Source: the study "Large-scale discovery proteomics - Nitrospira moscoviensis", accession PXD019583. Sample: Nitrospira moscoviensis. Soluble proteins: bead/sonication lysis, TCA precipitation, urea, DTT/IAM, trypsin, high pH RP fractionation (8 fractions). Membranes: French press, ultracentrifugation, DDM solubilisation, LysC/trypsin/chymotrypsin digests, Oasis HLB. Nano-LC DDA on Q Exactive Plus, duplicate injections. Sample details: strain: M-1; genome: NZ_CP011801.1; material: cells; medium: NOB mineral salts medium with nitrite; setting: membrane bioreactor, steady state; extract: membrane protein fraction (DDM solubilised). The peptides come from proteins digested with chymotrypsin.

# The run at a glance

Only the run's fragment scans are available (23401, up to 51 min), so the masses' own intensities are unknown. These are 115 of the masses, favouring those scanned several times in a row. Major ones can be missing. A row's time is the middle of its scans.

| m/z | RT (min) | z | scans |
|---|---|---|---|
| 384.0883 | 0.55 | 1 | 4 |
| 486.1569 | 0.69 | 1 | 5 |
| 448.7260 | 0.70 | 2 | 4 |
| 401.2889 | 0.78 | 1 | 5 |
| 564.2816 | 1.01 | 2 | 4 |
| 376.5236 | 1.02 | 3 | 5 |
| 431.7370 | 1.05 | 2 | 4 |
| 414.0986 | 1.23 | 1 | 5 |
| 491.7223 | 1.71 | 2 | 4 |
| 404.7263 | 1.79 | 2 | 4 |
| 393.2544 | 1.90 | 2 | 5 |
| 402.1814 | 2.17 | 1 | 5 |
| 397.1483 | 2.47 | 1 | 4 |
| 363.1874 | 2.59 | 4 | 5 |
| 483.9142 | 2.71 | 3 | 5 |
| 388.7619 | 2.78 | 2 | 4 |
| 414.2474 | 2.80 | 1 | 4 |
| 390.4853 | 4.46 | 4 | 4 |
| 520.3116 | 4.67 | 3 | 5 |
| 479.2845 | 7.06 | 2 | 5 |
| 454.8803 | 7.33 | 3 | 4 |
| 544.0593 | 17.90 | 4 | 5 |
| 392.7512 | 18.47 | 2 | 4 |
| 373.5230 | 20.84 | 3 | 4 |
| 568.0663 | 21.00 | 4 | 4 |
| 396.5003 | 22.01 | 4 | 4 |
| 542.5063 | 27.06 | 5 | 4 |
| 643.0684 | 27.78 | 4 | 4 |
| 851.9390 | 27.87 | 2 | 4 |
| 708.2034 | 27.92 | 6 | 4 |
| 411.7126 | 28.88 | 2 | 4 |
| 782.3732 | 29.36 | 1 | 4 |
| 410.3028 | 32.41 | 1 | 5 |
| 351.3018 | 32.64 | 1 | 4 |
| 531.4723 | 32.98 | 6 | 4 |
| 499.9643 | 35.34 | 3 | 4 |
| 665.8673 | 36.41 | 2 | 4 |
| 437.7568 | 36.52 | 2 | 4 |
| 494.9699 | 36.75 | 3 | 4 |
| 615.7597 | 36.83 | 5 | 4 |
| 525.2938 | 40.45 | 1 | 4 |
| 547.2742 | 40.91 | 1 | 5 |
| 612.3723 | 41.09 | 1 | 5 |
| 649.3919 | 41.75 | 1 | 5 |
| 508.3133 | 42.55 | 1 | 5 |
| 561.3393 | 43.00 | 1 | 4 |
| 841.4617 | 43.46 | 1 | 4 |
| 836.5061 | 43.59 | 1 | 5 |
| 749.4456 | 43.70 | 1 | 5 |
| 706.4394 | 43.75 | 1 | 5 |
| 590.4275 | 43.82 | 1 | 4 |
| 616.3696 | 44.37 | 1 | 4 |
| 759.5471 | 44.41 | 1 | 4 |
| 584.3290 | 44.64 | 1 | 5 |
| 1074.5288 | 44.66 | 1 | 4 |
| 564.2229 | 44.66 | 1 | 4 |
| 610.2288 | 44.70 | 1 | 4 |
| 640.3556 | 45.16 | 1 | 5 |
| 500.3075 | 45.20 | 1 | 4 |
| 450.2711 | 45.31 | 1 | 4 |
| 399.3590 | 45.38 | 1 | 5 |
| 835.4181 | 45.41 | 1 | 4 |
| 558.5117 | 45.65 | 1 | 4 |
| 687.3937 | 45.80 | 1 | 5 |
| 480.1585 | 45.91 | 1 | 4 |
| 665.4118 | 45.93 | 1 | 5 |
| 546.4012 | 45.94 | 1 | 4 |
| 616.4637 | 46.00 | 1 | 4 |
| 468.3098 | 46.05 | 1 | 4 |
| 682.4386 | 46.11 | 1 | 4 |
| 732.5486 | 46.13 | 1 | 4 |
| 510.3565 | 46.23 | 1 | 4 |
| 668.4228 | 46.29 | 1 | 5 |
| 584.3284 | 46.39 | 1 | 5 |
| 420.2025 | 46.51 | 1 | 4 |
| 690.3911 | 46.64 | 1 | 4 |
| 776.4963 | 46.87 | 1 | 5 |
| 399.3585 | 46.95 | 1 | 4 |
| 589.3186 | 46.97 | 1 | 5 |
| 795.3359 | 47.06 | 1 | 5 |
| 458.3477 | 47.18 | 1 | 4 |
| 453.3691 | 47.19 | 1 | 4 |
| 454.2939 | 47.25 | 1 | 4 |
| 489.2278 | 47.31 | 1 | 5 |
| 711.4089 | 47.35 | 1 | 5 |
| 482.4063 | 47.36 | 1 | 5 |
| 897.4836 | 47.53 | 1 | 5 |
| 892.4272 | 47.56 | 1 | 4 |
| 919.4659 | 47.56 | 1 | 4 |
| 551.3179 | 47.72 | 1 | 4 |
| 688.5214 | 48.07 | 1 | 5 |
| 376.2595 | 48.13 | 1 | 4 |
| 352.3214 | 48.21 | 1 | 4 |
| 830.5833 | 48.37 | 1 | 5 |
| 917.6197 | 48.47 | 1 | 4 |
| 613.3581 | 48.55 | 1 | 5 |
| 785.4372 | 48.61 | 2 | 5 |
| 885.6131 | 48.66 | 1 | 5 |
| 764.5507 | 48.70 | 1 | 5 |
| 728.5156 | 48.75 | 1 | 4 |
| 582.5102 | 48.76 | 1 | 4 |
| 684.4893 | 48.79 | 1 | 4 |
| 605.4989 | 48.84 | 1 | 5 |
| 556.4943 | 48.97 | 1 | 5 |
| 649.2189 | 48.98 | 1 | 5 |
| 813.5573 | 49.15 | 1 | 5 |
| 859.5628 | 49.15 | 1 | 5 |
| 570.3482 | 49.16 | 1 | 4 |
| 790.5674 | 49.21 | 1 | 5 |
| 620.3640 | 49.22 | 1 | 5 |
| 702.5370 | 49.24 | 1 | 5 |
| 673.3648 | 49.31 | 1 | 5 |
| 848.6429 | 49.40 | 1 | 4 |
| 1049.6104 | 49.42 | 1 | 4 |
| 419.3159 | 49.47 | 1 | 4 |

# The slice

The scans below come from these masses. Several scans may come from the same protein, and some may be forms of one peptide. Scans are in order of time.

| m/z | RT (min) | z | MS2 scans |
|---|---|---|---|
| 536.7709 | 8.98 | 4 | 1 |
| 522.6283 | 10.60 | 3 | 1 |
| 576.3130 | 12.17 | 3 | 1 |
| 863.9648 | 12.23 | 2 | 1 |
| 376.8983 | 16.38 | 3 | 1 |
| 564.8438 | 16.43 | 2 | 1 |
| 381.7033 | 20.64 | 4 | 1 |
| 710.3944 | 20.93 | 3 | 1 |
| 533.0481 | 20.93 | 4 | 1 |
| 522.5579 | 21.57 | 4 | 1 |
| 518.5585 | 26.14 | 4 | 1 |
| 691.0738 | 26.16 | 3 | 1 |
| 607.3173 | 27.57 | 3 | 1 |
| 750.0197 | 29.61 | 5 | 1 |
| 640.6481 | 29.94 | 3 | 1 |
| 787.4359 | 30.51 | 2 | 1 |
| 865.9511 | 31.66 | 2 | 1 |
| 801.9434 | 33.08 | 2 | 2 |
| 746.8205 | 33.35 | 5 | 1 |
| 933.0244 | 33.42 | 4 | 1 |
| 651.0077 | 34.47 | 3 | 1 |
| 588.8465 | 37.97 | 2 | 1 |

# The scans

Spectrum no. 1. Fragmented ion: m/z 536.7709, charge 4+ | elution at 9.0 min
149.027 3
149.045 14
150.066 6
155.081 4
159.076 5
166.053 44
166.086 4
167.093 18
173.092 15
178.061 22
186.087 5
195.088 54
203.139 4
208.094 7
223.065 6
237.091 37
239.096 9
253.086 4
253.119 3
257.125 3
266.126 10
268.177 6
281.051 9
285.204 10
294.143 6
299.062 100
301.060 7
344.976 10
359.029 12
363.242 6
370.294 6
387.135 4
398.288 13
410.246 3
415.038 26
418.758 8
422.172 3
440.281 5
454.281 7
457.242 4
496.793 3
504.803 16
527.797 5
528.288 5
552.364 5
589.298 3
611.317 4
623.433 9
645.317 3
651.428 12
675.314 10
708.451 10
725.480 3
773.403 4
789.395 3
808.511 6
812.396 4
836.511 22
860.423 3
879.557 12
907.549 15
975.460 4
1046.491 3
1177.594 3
First choice: GHAGAKEGMKGEGSARSKSDAL, 0.60
Interpreted peaks:
b2	195.088
a2	167.093
b3	266.126
y2	203.139
y12	1177.594
y12^2	589.298

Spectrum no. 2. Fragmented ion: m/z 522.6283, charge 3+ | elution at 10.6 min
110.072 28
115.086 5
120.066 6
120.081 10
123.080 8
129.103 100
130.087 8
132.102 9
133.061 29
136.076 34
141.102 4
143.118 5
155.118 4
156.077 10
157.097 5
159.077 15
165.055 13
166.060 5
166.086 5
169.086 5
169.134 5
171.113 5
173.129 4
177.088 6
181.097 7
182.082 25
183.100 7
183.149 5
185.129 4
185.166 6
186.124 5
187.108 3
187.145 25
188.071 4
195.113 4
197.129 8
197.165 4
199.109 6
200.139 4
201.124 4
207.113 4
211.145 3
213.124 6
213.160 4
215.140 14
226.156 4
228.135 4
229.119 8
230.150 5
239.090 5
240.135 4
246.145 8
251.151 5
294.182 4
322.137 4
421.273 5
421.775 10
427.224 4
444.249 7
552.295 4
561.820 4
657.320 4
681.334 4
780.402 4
First choice: KTIVEATKNHPTIN, 0.90
Interpreted peaks:
y1	133.061
imm H	110.072
y2-17	229.119
y2	246.145
y4	444.249
b2-17	213.124
b2	230.150
b10^2	561.820
y2-18	228.135
y4-17	427.224

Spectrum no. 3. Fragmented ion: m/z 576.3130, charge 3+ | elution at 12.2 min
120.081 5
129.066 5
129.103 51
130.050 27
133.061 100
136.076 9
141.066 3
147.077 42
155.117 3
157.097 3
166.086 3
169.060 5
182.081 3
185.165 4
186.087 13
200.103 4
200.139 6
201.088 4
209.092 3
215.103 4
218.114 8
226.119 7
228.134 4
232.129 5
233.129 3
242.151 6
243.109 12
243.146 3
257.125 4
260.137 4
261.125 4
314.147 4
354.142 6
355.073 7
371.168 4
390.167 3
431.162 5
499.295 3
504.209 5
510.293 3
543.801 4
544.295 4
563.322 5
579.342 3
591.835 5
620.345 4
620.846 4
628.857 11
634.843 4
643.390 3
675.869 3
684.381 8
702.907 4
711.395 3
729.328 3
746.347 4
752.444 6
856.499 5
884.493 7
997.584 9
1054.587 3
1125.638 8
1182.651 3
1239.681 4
First choice: ANKDTRVVIQGGQAGVN, 0.99
Interpreted peaks:
y1	133.061
b2	186.087
QGG internal	243.109
b9	997.584
b10	1125.638
b13^2	684.381
b8	884.493
y2	232.129
b2-17	169.060
a8	856.499
b10^2	563.322
b11^2	591.835
b12	1239.681
QGGQ internal	371.168
GGQA internal	314.147
y2-17	215.103
AGV internal	228.134
GQA internal	257.125
b12^2 M+1	620.846
b12^2	620.345
b11	1182.651
b13-17^2	675.869
b9^2	499.295

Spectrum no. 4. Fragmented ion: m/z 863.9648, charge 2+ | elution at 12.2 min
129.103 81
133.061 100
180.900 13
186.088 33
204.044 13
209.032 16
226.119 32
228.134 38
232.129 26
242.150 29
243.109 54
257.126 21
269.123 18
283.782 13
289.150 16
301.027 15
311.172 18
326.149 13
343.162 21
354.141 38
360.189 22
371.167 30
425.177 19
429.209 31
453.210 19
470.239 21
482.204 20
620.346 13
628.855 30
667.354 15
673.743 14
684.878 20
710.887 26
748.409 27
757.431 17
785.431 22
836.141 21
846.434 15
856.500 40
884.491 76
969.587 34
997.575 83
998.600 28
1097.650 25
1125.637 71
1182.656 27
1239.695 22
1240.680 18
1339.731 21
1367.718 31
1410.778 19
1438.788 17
The same neutral mass as scan 3, at another charge and at about the same time. Recurring here: scan 3's b8, b9, b10, b11, b12, b12^2, y1 and y2.
First choice: ANKDTRVVIQGGQAGVN, 0.99
Interpreted peaks:
y1	133.061
b9	997.575
b8	884.491
b10	1125.637
QGG internal	243.109
a8	856.500
AGV internal	228.134
a9	969.587
b2	186.088
b13	1367.718
b4	429.209
QGGQ internal	371.167
IQ internal	242.150
b15^2	748.409
b11	1182.656
y2	232.129
b14-18^2	710.887
a10	1097.650
y4	360.189
b12	1239.695
b7	785.431
y4-17	343.162
GQA internal	257.126
a14	1410.778
b14	1438.788
a7	757.431
y3	289.150
b12^2	620.346

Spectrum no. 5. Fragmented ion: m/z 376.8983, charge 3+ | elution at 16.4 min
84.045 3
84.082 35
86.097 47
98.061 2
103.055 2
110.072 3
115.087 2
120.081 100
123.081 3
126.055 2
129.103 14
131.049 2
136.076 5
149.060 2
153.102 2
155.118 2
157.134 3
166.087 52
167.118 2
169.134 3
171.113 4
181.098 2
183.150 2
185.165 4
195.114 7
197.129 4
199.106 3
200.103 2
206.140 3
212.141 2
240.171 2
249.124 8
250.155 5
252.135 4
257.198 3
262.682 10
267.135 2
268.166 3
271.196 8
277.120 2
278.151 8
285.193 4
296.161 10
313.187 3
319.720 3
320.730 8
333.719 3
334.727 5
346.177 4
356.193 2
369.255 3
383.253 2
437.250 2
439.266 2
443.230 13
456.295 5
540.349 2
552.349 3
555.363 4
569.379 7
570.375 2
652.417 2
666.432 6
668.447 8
First choice: KKAGAIVPPTF, 0.99
Interpreted peaks:
imm F	120.081
y1	166.087
imm L/I	86.097
imm K-17	84.082
b2^2	129.103
y4-18	443.230
PPT internal	296.161
PPT-18 internal	278.151
b7	668.447
y2-18	249.124
PP internal	195.114
b6	569.379
b7^2	334.727
b5	456.295
VP internal	197.129
PT-28 internal	171.113
y3-18	346.177
b6^2	285.193
PT internal	199.106
b6-17	552.349
AGAI internal	313.187
VP-28 internal	169.134
b2	257.198
b2-17	240.171
AGA internal	200.103
PT-18 internal	181.098
b5-17	439.266
y2	267.135
b8^2	383.253
PP-28 internal	167.118

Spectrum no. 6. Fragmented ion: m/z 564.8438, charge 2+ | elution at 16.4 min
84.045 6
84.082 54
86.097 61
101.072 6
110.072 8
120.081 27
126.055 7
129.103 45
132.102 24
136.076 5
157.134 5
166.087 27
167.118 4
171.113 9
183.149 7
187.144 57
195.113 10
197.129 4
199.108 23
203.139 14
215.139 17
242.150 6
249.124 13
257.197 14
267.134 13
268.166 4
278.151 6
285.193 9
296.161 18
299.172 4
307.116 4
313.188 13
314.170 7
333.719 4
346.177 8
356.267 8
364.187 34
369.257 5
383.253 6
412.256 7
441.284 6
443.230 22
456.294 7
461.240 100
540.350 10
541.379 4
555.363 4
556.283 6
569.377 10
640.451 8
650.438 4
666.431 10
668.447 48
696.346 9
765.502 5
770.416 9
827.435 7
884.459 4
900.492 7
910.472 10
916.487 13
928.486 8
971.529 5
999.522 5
Same neutral mass as scan 5, at another charge and at about the same time. The peaks in common include scan 5's b2, b5, b6, b6^2, b7, b8^2, y1 and y2.
First choice: KKAGAIVPPTF, 0.99
Interpreted peaks:
y4	461.240
imm L/I	86.097
imm K-17	84.082
b7	668.447
y3	364.187
imm F	120.081
y1	166.087
PT internal	199.108
y4-18	443.230
PPT internal	296.161
b2	257.197
y2-18	249.124
AGAI internal	313.188
y2	267.134
b6	569.377
PP internal	195.113
PT-28 internal	171.113
b6^2	285.193
y3-18	346.177
a7	640.451
b5	456.294
PPT-18 internal	278.151
b8^2	383.253
GAI internal	242.150
b8	765.502
b7-18	650.438
PP-28 internal	167.118
VP internal	197.129
a6	541.379

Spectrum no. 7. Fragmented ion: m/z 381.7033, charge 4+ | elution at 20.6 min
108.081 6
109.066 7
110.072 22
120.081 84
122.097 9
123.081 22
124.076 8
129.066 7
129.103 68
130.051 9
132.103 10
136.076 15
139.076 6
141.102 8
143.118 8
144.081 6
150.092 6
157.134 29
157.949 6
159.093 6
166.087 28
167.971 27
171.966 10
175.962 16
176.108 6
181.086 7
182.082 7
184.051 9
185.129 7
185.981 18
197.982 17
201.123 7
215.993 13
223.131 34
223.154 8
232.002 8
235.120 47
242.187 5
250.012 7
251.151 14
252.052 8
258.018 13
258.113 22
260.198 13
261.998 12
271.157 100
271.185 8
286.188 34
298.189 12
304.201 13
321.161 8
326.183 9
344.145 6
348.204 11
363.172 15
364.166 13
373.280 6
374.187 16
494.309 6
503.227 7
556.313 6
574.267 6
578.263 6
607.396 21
First choice: KGGMEALDDPHIKL, 0.90
Interpreted peaks:
imm H	110.072
y5	607.396
b4	374.187
y5^2	304.201
y2	260.198
y1	132.103
b5	503.227
b6	574.267
y3	373.280
y2-18	242.187

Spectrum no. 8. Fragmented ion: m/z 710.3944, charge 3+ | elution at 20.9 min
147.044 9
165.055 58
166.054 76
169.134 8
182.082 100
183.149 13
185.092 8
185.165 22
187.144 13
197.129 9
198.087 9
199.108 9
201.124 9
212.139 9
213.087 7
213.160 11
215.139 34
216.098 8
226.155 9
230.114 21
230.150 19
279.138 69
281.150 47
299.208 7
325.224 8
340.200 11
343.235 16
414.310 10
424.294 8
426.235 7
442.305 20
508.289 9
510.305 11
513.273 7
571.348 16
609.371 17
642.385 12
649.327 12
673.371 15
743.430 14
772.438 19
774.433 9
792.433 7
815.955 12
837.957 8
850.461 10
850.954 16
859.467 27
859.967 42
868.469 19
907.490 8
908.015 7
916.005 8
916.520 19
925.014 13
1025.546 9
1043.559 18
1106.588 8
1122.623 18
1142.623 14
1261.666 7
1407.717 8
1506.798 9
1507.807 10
First choice: KTIVEATKNHPTINTSLVY, 0.99
Interpreted peaks:
y1	182.082
y2	281.150
b16-17^2	859.967
b16-18^2	859.467
b4	442.305
b16^2	868.469
b2	230.150
b10	1122.623
b5	571.348
b3	343.235
b7	743.430
b17^2	925.014
b6	642.385
b15-18^2	815.955
a4	414.310
b14^2	774.433
b2-18	212.139
b3-18	325.224
b17-18^2	916.005
b4-18	424.294
PTIN internal	426.235

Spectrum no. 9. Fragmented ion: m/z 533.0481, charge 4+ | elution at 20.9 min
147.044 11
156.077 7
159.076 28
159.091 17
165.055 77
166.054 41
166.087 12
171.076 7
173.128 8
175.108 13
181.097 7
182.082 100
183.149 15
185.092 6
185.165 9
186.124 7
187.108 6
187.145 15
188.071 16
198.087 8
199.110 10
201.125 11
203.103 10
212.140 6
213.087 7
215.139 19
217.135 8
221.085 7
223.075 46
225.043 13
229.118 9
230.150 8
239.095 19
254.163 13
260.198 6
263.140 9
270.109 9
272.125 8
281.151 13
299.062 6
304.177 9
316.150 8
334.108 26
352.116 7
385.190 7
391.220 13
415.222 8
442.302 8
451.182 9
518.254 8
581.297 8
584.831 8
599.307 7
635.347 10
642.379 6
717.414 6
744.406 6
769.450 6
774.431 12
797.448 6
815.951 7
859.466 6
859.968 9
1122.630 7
Same neutral mass as scan 8, in a different charge state and at about the same time. Shared peaks include that scan's b2, b4, b6, b10, b14^2, y1 and y2.
First choice: KTIVEATKNHPTINTSLVY, 0.90
Interpreted peaks:
y1	182.082
y2	281.151
b14^2	774.431
y2-18	263.140
b16-17^2	859.968
b4	442.302
b2	230.150
b15-18^2	815.951
b10	1122.630
y13^2	744.406
b6	642.379
b13^2	717.414
b2-18	212.140
b16-18^2	859.466

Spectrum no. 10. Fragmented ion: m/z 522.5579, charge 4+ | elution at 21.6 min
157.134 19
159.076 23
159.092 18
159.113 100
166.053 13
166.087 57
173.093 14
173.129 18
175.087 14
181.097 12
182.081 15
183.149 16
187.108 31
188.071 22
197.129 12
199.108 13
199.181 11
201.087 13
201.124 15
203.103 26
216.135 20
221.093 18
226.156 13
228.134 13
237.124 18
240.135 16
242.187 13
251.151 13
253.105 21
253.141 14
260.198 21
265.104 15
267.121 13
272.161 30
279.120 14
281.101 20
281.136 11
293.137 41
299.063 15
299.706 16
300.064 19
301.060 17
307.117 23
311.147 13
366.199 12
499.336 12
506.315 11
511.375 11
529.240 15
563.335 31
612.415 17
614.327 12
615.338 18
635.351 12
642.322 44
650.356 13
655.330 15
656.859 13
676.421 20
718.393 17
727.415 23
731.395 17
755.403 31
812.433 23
First choice: DKRLISKQEAEIIKRIM[Oxidation], 0.40
Interpreted peaks:
y4	563.335
a2	216.135
y5	676.421
y10-17^2	615.338
y5-64	612.415
y12^2	731.395
y1	166.053
y4-64	499.336

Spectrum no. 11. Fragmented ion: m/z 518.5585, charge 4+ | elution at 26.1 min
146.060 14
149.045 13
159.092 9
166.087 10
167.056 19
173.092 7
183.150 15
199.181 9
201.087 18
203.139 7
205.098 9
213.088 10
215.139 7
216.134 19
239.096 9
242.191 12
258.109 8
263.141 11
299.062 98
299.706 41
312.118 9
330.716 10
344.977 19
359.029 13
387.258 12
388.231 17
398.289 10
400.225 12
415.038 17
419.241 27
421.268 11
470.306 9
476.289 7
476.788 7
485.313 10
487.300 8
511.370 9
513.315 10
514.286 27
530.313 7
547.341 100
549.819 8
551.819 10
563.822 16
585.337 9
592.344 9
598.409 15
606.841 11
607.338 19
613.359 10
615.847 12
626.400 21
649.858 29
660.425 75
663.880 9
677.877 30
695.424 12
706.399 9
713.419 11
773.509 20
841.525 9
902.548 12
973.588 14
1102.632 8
First choice: DKRLISKQEAEIIKRIM, 0.99
Interpreted peaks:
y4	547.341
y5	660.425
b11^2	649.858
y3	419.241
b5	626.400
y6	773.509
y10-17^2	607.338
a2	216.134
EA internal	201.087
a5	598.409
y8	973.588
y7	902.548
y10^2	615.847
y6^2	387.258
b6-18	695.424
y10-18^2	606.841
y2	263.141
b7^2	421.268
y5^2	330.716
y9^2	551.819
b4	513.315
KRL internal	398.289
RLIS internal	470.306
b7	841.525
b10^2	585.337
b12^2	706.399
KRLI internal	511.370
QE internal	258.109
b9^2	549.819
y8^2	487.300
y9	1102.632
b8-17^2	476.788
b8-18^2	476.289
EA-28 internal	173.092
y4-17	530.313

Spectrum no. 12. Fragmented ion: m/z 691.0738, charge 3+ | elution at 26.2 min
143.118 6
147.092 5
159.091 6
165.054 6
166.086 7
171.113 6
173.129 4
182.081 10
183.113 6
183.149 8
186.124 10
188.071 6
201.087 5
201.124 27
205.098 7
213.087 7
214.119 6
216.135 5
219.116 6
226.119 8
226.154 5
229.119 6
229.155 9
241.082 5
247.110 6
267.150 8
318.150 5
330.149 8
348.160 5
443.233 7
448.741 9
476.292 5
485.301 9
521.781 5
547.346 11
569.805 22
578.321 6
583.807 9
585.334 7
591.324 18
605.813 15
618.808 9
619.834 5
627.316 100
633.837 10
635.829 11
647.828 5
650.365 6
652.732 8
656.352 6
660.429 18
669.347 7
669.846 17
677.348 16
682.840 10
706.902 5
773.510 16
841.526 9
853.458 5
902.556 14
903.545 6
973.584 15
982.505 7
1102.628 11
The same neutral mass as scan 11, in a different charge state and at about the same time. The peaks in common include scan 11's b7, b10^2, y4, y5, y6, y7, y8 and y9.
First choice: DKRLISKQEAEIIKRIM, 0.90
Interpreted peaks:
y5	660.429
y6	773.510
y8	973.584
y7	902.556
y9	1102.628
y4	547.346
b7	841.526
b8^2	485.301
y16^3	652.732
b2-18	226.119
b10^2	585.334
a2	216.135
b8-18^2	476.292

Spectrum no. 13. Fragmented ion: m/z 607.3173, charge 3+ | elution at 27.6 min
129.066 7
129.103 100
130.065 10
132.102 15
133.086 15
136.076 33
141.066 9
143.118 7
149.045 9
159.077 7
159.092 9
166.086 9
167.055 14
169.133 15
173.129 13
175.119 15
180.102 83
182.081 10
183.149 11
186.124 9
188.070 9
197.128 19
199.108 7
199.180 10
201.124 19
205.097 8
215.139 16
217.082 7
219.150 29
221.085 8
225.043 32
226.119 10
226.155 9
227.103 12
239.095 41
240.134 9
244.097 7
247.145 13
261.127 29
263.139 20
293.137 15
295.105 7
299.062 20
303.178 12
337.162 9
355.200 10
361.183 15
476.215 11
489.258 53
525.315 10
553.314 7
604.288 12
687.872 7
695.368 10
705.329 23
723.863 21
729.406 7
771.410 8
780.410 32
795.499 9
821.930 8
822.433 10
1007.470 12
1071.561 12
First choice: IM[Oxidation]IGPRFGGAVTDAGRW, 0.90
Interpreted peaks:
y4	489.258
y15^2	780.410
b2	261.127
y6	705.329
y14^2	723.863
b2-64	197.128
y5	604.288
y13^2	695.368
imm W	159.092
y1	205.097
y15-18^2	771.410

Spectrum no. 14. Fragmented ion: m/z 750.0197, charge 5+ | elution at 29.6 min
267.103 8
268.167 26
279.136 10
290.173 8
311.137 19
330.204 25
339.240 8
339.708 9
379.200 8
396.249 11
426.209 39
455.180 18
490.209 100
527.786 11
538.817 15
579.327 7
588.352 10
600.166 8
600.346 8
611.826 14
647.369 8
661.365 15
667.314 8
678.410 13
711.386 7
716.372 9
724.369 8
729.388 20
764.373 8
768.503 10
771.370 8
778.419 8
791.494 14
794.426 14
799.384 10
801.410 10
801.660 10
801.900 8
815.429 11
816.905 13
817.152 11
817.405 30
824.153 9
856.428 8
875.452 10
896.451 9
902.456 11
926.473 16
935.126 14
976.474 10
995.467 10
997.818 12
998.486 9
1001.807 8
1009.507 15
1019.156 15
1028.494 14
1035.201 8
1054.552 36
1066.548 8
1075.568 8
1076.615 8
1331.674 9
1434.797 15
First choice: KSGQAKEPVEPAVLPKLPKSVEEAM[Oxidation]KADEVIVTPL with an M+2 precursor, 0.90
Interpreted peaks:
b10	1054.552
y3	330.204
b7	729.388
b14	1434.797
b13^2	661.365
b12^2	611.826
b10^2	527.786
y13^2	716.372
b6	600.346
b29^3	1035.201
b7-18	711.386

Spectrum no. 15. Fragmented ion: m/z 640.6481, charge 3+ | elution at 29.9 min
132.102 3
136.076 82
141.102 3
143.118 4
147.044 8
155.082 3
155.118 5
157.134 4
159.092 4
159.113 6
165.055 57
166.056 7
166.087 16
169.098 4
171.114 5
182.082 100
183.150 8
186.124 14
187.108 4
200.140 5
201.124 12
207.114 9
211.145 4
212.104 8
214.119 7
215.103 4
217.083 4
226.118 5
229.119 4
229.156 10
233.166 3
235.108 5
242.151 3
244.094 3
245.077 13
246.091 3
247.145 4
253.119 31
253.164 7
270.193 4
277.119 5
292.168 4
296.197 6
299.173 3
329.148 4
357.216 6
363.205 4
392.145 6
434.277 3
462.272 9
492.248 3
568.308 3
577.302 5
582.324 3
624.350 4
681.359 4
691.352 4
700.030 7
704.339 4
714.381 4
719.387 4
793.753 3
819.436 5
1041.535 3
First choice: KYAVDNKMNVDEFLAY, 0.99
Interpreted peaks:
y1	182.082
imm Y	136.076
y2	253.119
NV-28 internal	186.124
DE internal	245.077
b4	462.272
NV internal	214.119
DEF internal	392.145
b5	577.302
y2-18	235.108
EF internal	277.119
AV internal	171.114
b7	819.436
b3	363.205
b6	691.352
b2	292.168
DE-28 internal	217.083
b12^2	704.339
VD-28 internal	187.108
AV-28 internal	143.118
VDN internal	329.148
VD internal	215.103
MN internal	246.091
a4	434.277

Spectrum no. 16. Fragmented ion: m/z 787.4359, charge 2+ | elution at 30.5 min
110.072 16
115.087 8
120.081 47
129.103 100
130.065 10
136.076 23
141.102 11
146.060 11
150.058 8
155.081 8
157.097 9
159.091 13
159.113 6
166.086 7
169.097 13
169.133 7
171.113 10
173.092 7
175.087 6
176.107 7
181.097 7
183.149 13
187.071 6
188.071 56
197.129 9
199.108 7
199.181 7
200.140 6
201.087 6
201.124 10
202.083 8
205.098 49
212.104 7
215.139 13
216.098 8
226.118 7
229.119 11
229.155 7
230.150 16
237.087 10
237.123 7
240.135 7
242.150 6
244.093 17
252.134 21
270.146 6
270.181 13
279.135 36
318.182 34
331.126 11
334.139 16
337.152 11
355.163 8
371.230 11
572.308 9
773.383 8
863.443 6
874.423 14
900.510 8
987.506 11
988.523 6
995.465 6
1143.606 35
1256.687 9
First choice: GVITKSGGLSNEIIW, 0.99
Interpreted peaks:
a2	129.103
y1	205.098
b12	1143.606
y2	318.182
b3	270.181
imm W	159.091
b4	371.230
SNE internal	331.126
b12^2	572.308
b2	157.097
b13	1256.687
SGG internal	202.083
b10	900.510
y9	988.523

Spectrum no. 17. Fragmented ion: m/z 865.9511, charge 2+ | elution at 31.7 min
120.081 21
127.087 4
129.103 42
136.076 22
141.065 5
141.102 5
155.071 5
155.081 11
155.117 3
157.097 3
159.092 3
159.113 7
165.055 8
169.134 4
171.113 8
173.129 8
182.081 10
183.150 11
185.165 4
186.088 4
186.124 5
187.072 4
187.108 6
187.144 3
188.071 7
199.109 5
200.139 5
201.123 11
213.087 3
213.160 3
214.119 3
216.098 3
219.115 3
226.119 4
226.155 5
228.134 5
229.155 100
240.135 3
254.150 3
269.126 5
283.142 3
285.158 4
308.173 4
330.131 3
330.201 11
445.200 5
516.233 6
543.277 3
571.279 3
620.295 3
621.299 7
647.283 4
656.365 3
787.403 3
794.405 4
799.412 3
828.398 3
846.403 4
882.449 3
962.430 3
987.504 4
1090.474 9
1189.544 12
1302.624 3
First choice: SVEEAMKADEVIVTPL, 0.99
Interpreted peaks:
y2	229.155
b11	1189.544
y3	330.201
b10	1090.474
a2	159.113
b2	187.108
b5	516.233
b4	445.200
b6	647.283
b8	846.403
EEA internal	330.131
b12	1302.624
b8-18	828.398

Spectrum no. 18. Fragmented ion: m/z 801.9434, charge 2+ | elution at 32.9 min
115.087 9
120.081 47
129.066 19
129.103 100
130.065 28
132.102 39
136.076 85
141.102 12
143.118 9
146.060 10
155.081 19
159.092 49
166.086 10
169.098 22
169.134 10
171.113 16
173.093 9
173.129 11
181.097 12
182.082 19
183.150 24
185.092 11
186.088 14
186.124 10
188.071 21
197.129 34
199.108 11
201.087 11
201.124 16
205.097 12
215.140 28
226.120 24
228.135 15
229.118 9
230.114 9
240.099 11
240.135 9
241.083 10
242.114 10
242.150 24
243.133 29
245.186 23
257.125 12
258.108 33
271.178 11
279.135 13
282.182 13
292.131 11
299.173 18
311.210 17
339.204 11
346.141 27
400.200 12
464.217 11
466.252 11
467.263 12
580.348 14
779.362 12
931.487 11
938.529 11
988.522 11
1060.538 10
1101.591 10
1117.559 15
First choice: GALGPAIKETYQELL, 0.99
Interpreted peaks:
imm Y	136.076
y1	132.102
GPA internal	226.120
b3	242.150
y2	245.186
b2	129.066
b4	299.173
b7	580.348
PAI internal	282.182
b6	467.263
b10	938.529
a4	271.178
ALGP internal	339.204
b11	1101.591

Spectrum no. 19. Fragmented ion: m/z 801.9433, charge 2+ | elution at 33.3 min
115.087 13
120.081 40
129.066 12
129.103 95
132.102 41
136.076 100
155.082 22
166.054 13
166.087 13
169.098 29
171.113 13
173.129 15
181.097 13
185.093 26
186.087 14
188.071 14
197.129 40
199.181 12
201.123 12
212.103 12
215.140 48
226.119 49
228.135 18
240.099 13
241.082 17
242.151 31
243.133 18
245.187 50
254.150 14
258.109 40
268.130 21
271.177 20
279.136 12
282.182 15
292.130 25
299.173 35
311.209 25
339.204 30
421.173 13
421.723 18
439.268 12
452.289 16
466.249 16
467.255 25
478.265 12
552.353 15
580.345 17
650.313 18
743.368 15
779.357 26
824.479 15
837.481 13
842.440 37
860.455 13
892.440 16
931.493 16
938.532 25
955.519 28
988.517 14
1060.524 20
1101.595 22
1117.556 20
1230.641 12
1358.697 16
Same precursor as scan 18 and at about the same time. Recurring here: that scan's b2, b3, b4, b7, b10, b11, y1 and y2.
First choice: GALGPAIKETYQELL, 0.99
Interpreted peaks:
imm Y	136.076
y2	245.187
GPA internal	226.119
y1	132.102
b4	299.173
b3	242.151
ALGP internal	339.204
b10	938.532
b11	1101.595
a4	271.177
b7	580.345
b13	1358.697
PAI internal	282.182
a7	552.353
YQE internal	421.173
b9	837.481
b2	129.066

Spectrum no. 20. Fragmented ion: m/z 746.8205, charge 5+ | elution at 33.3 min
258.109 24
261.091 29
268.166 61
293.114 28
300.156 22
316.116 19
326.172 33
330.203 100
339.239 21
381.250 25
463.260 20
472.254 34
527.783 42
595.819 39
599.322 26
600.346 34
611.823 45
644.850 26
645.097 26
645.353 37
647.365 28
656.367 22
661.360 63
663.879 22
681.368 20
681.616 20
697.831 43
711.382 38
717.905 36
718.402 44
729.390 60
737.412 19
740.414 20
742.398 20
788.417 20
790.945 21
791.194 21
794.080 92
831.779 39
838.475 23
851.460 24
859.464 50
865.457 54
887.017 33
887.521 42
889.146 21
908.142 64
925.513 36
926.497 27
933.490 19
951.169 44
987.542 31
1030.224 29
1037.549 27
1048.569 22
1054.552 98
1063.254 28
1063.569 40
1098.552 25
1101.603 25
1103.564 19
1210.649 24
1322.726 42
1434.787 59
First choice: KSGQAKEPVEPAVLPKLPKSVEEAMKADEVIVTPL with an M+2 precursor, 0.90
Interpreted peaks:
y3	330.203
b10	1054.552
b13^2	661.360
PAV internal	268.166
b7	729.390
b14	1434.787
b12^2	611.823
b14^2 M+1	718.402
b10^2	527.783
b17^2 M+1	887.521
b25^2	1322.726
b7-18	711.382
b14^2	717.905
b9	925.513
b5	472.254
b6	600.346
b17^2	887.017
EPV internal	326.172
PAVL internal	381.250
b24^3	838.475
LPK internal	339.239
b9^2	463.260
ADE internal	316.116

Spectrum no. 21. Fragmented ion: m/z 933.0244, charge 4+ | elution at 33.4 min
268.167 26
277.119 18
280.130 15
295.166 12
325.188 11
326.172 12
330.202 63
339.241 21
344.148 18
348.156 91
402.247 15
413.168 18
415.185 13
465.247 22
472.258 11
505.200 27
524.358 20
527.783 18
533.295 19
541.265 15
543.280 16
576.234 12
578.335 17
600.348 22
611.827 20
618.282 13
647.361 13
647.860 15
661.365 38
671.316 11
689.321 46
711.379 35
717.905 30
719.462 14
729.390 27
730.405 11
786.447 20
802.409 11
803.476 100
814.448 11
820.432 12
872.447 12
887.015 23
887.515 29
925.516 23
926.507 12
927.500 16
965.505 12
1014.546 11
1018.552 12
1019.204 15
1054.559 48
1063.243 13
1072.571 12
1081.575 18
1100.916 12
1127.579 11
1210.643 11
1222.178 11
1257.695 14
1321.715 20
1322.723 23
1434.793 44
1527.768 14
First choice: KSGQAKEPVEPAVLPKLPKSVEEAMKADEVIVTPL with an M+1 precursor, 0.90
Interpreted peaks:
y3	330.202
b10	1054.559
b14	1434.793
b13^2	661.365
b7-18	711.379
b14^2	717.905
b17^2 M+1	887.515
b7	729.390
PAV internal	268.167
b25^2	1322.723
b9	925.516
b17^2	887.015
b6	600.348
LPK internal	339.241
b13	1321.715
b12^2	611.827
DEV internal	344.148
b10^2	527.783
y14-17	1527.768
ADEV internal	415.185
EPV internal	326.172
b5	472.258

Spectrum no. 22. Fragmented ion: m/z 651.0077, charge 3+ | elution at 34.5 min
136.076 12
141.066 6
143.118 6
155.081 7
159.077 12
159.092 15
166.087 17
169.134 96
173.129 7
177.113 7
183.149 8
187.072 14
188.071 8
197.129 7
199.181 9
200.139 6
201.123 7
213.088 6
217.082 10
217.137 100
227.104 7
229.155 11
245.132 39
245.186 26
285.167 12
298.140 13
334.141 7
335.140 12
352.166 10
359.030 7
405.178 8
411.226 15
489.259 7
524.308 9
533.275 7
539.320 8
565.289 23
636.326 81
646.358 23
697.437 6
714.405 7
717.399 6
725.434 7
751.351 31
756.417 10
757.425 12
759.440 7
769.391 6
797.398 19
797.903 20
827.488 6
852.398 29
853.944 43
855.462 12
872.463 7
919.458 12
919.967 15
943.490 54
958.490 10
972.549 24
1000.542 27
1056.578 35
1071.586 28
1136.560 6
First choice: IMIGPRFGGAVTDAGRWF, 0.99
Interpreted peaks:
a2	217.137
y5	636.326
y16^2	853.944
b2	245.132
y6	751.351
y7	852.398
b10	1000.542
a10	972.549
y4	565.289
y15^2 M+1	797.903
y15^2	797.398
y1	166.087
imm W	159.092
y17^2 M+1	919.967
DA internal	187.072
DA-28 internal	159.077
b8-17	855.462
AGR internal	285.167
y17^2	919.458
TD internal	217.082
y2	352.166
GP internal	155.081
VT-28 internal	173.129
VT internal	201.123
y11	1136.560

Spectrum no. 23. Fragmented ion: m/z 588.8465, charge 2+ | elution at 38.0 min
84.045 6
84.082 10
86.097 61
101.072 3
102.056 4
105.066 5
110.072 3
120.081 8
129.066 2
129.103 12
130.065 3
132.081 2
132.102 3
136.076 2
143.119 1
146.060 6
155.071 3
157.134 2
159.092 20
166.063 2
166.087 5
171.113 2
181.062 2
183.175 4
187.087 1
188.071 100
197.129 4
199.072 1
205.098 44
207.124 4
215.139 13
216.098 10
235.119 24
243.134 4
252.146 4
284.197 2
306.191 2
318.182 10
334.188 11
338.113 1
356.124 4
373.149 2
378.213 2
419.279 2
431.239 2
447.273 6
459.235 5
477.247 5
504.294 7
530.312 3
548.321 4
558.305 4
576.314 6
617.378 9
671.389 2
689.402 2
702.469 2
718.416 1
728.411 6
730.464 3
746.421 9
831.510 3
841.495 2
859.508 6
First choice: EIPHVIGLLW, 0.99
Interpreted peaks:
imm L/I	86.097
y1	205.098
PH internal	235.119
imm W	159.092
a2	215.139
PHV internal	334.188
y2	318.182
b7	746.421
PHVIGL internal	617.378
PHVIG internal	504.294
b8	859.508
imm E-18	84.045
b5	576.314
IPHV internal	447.273
b7-18	728.411
b4-18	459.235
b4	477.247
PH-28 internal	207.124
b5-18	558.305
a1	102.056
a5	548.321
b2	243.134
imm H	110.072
a8	831.510
IGL internal	284.197
b8-18	841.495
b6	689.402
b6-18	671.389
IG internal	171.113
IG-28 internal	143.119
y1-18	187.087

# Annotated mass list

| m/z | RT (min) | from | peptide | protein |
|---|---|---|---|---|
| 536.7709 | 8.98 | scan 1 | GHAGAKEGMKGEGSARSKSDAL (uncertain) | aclA, if the peptide is right |
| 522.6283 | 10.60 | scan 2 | KTIVEATKNHPTIN | aclA |
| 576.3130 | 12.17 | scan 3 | ANKDTRVVIQGGQAGVN | aclA |
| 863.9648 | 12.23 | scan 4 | ANKDTRVVIQGGQAGVN | aclA |
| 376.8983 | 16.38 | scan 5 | KKAGAIVPPTF | aclA |
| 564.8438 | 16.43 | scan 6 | KKAGAIVPPTF | aclA |
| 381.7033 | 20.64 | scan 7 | KGGMEALDDPHIKL | aclA |
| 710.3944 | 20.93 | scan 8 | KTIVEATKNHPTINTSLVY | aclA |
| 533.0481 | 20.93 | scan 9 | KTIVEATKNHPTINTSLVY | aclA |
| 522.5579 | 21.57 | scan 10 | DKRLISKQEAEIIKRIM[Oxidation] (only a guess) | aclA, if the peptide is right |
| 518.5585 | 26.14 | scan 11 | DKRLISKQEAEIIKRIM | aclA |
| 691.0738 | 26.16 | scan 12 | DKRLISKQEAEIIKRIM | aclA |
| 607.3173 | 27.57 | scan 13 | IM[Oxidation]IGPRFGGAVTDAGRW | aclA |
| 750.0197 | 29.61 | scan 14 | KSGQAKEPVEPAVLPKLPKSVEEAM[Oxidation]KADEVIVTPL with an M+2 precursor | aclA |
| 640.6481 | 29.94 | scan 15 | KYAVDNKMNVDEFLAY | aclA |
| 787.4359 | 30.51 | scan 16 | GVITKSGGLSNEIIW | aclA |
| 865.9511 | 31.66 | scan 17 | SVEEAMKADEVIVTPL | aclA |
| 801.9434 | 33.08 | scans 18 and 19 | GALGPAIKETYQELL | aclA |
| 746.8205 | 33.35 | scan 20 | KSGQAKEPVEPAVLPKLPKSVEEAMKADEVIVTPL with an M+2 precursor | aclA |
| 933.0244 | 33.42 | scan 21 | KSGQAKEPVEPAVLPKLPKSVEEAMKADEVIVTPL with an M+1 precursor | aclA |
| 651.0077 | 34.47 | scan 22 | IMIGPRFGGAVTDAGRWF | aclA |
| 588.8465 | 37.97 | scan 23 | EIPHVIGLLW | aclA |

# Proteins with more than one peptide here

- Scans 2, 3, 4, 5, 6, 7, 8, 9, 11, 12, 13, 14, 15, 16, 17, 18, 19, 20, 21, 22 and 23: 14 peptides of ATP citrate lyase, alpha subunit (aclA, A0A0K2G940). These scans cover residues 5-21, 67-85, 93-106, 171-185, 294-354, 383-409 and 444-477 of its 606 residues. Scans 1 and 10 may belong here too.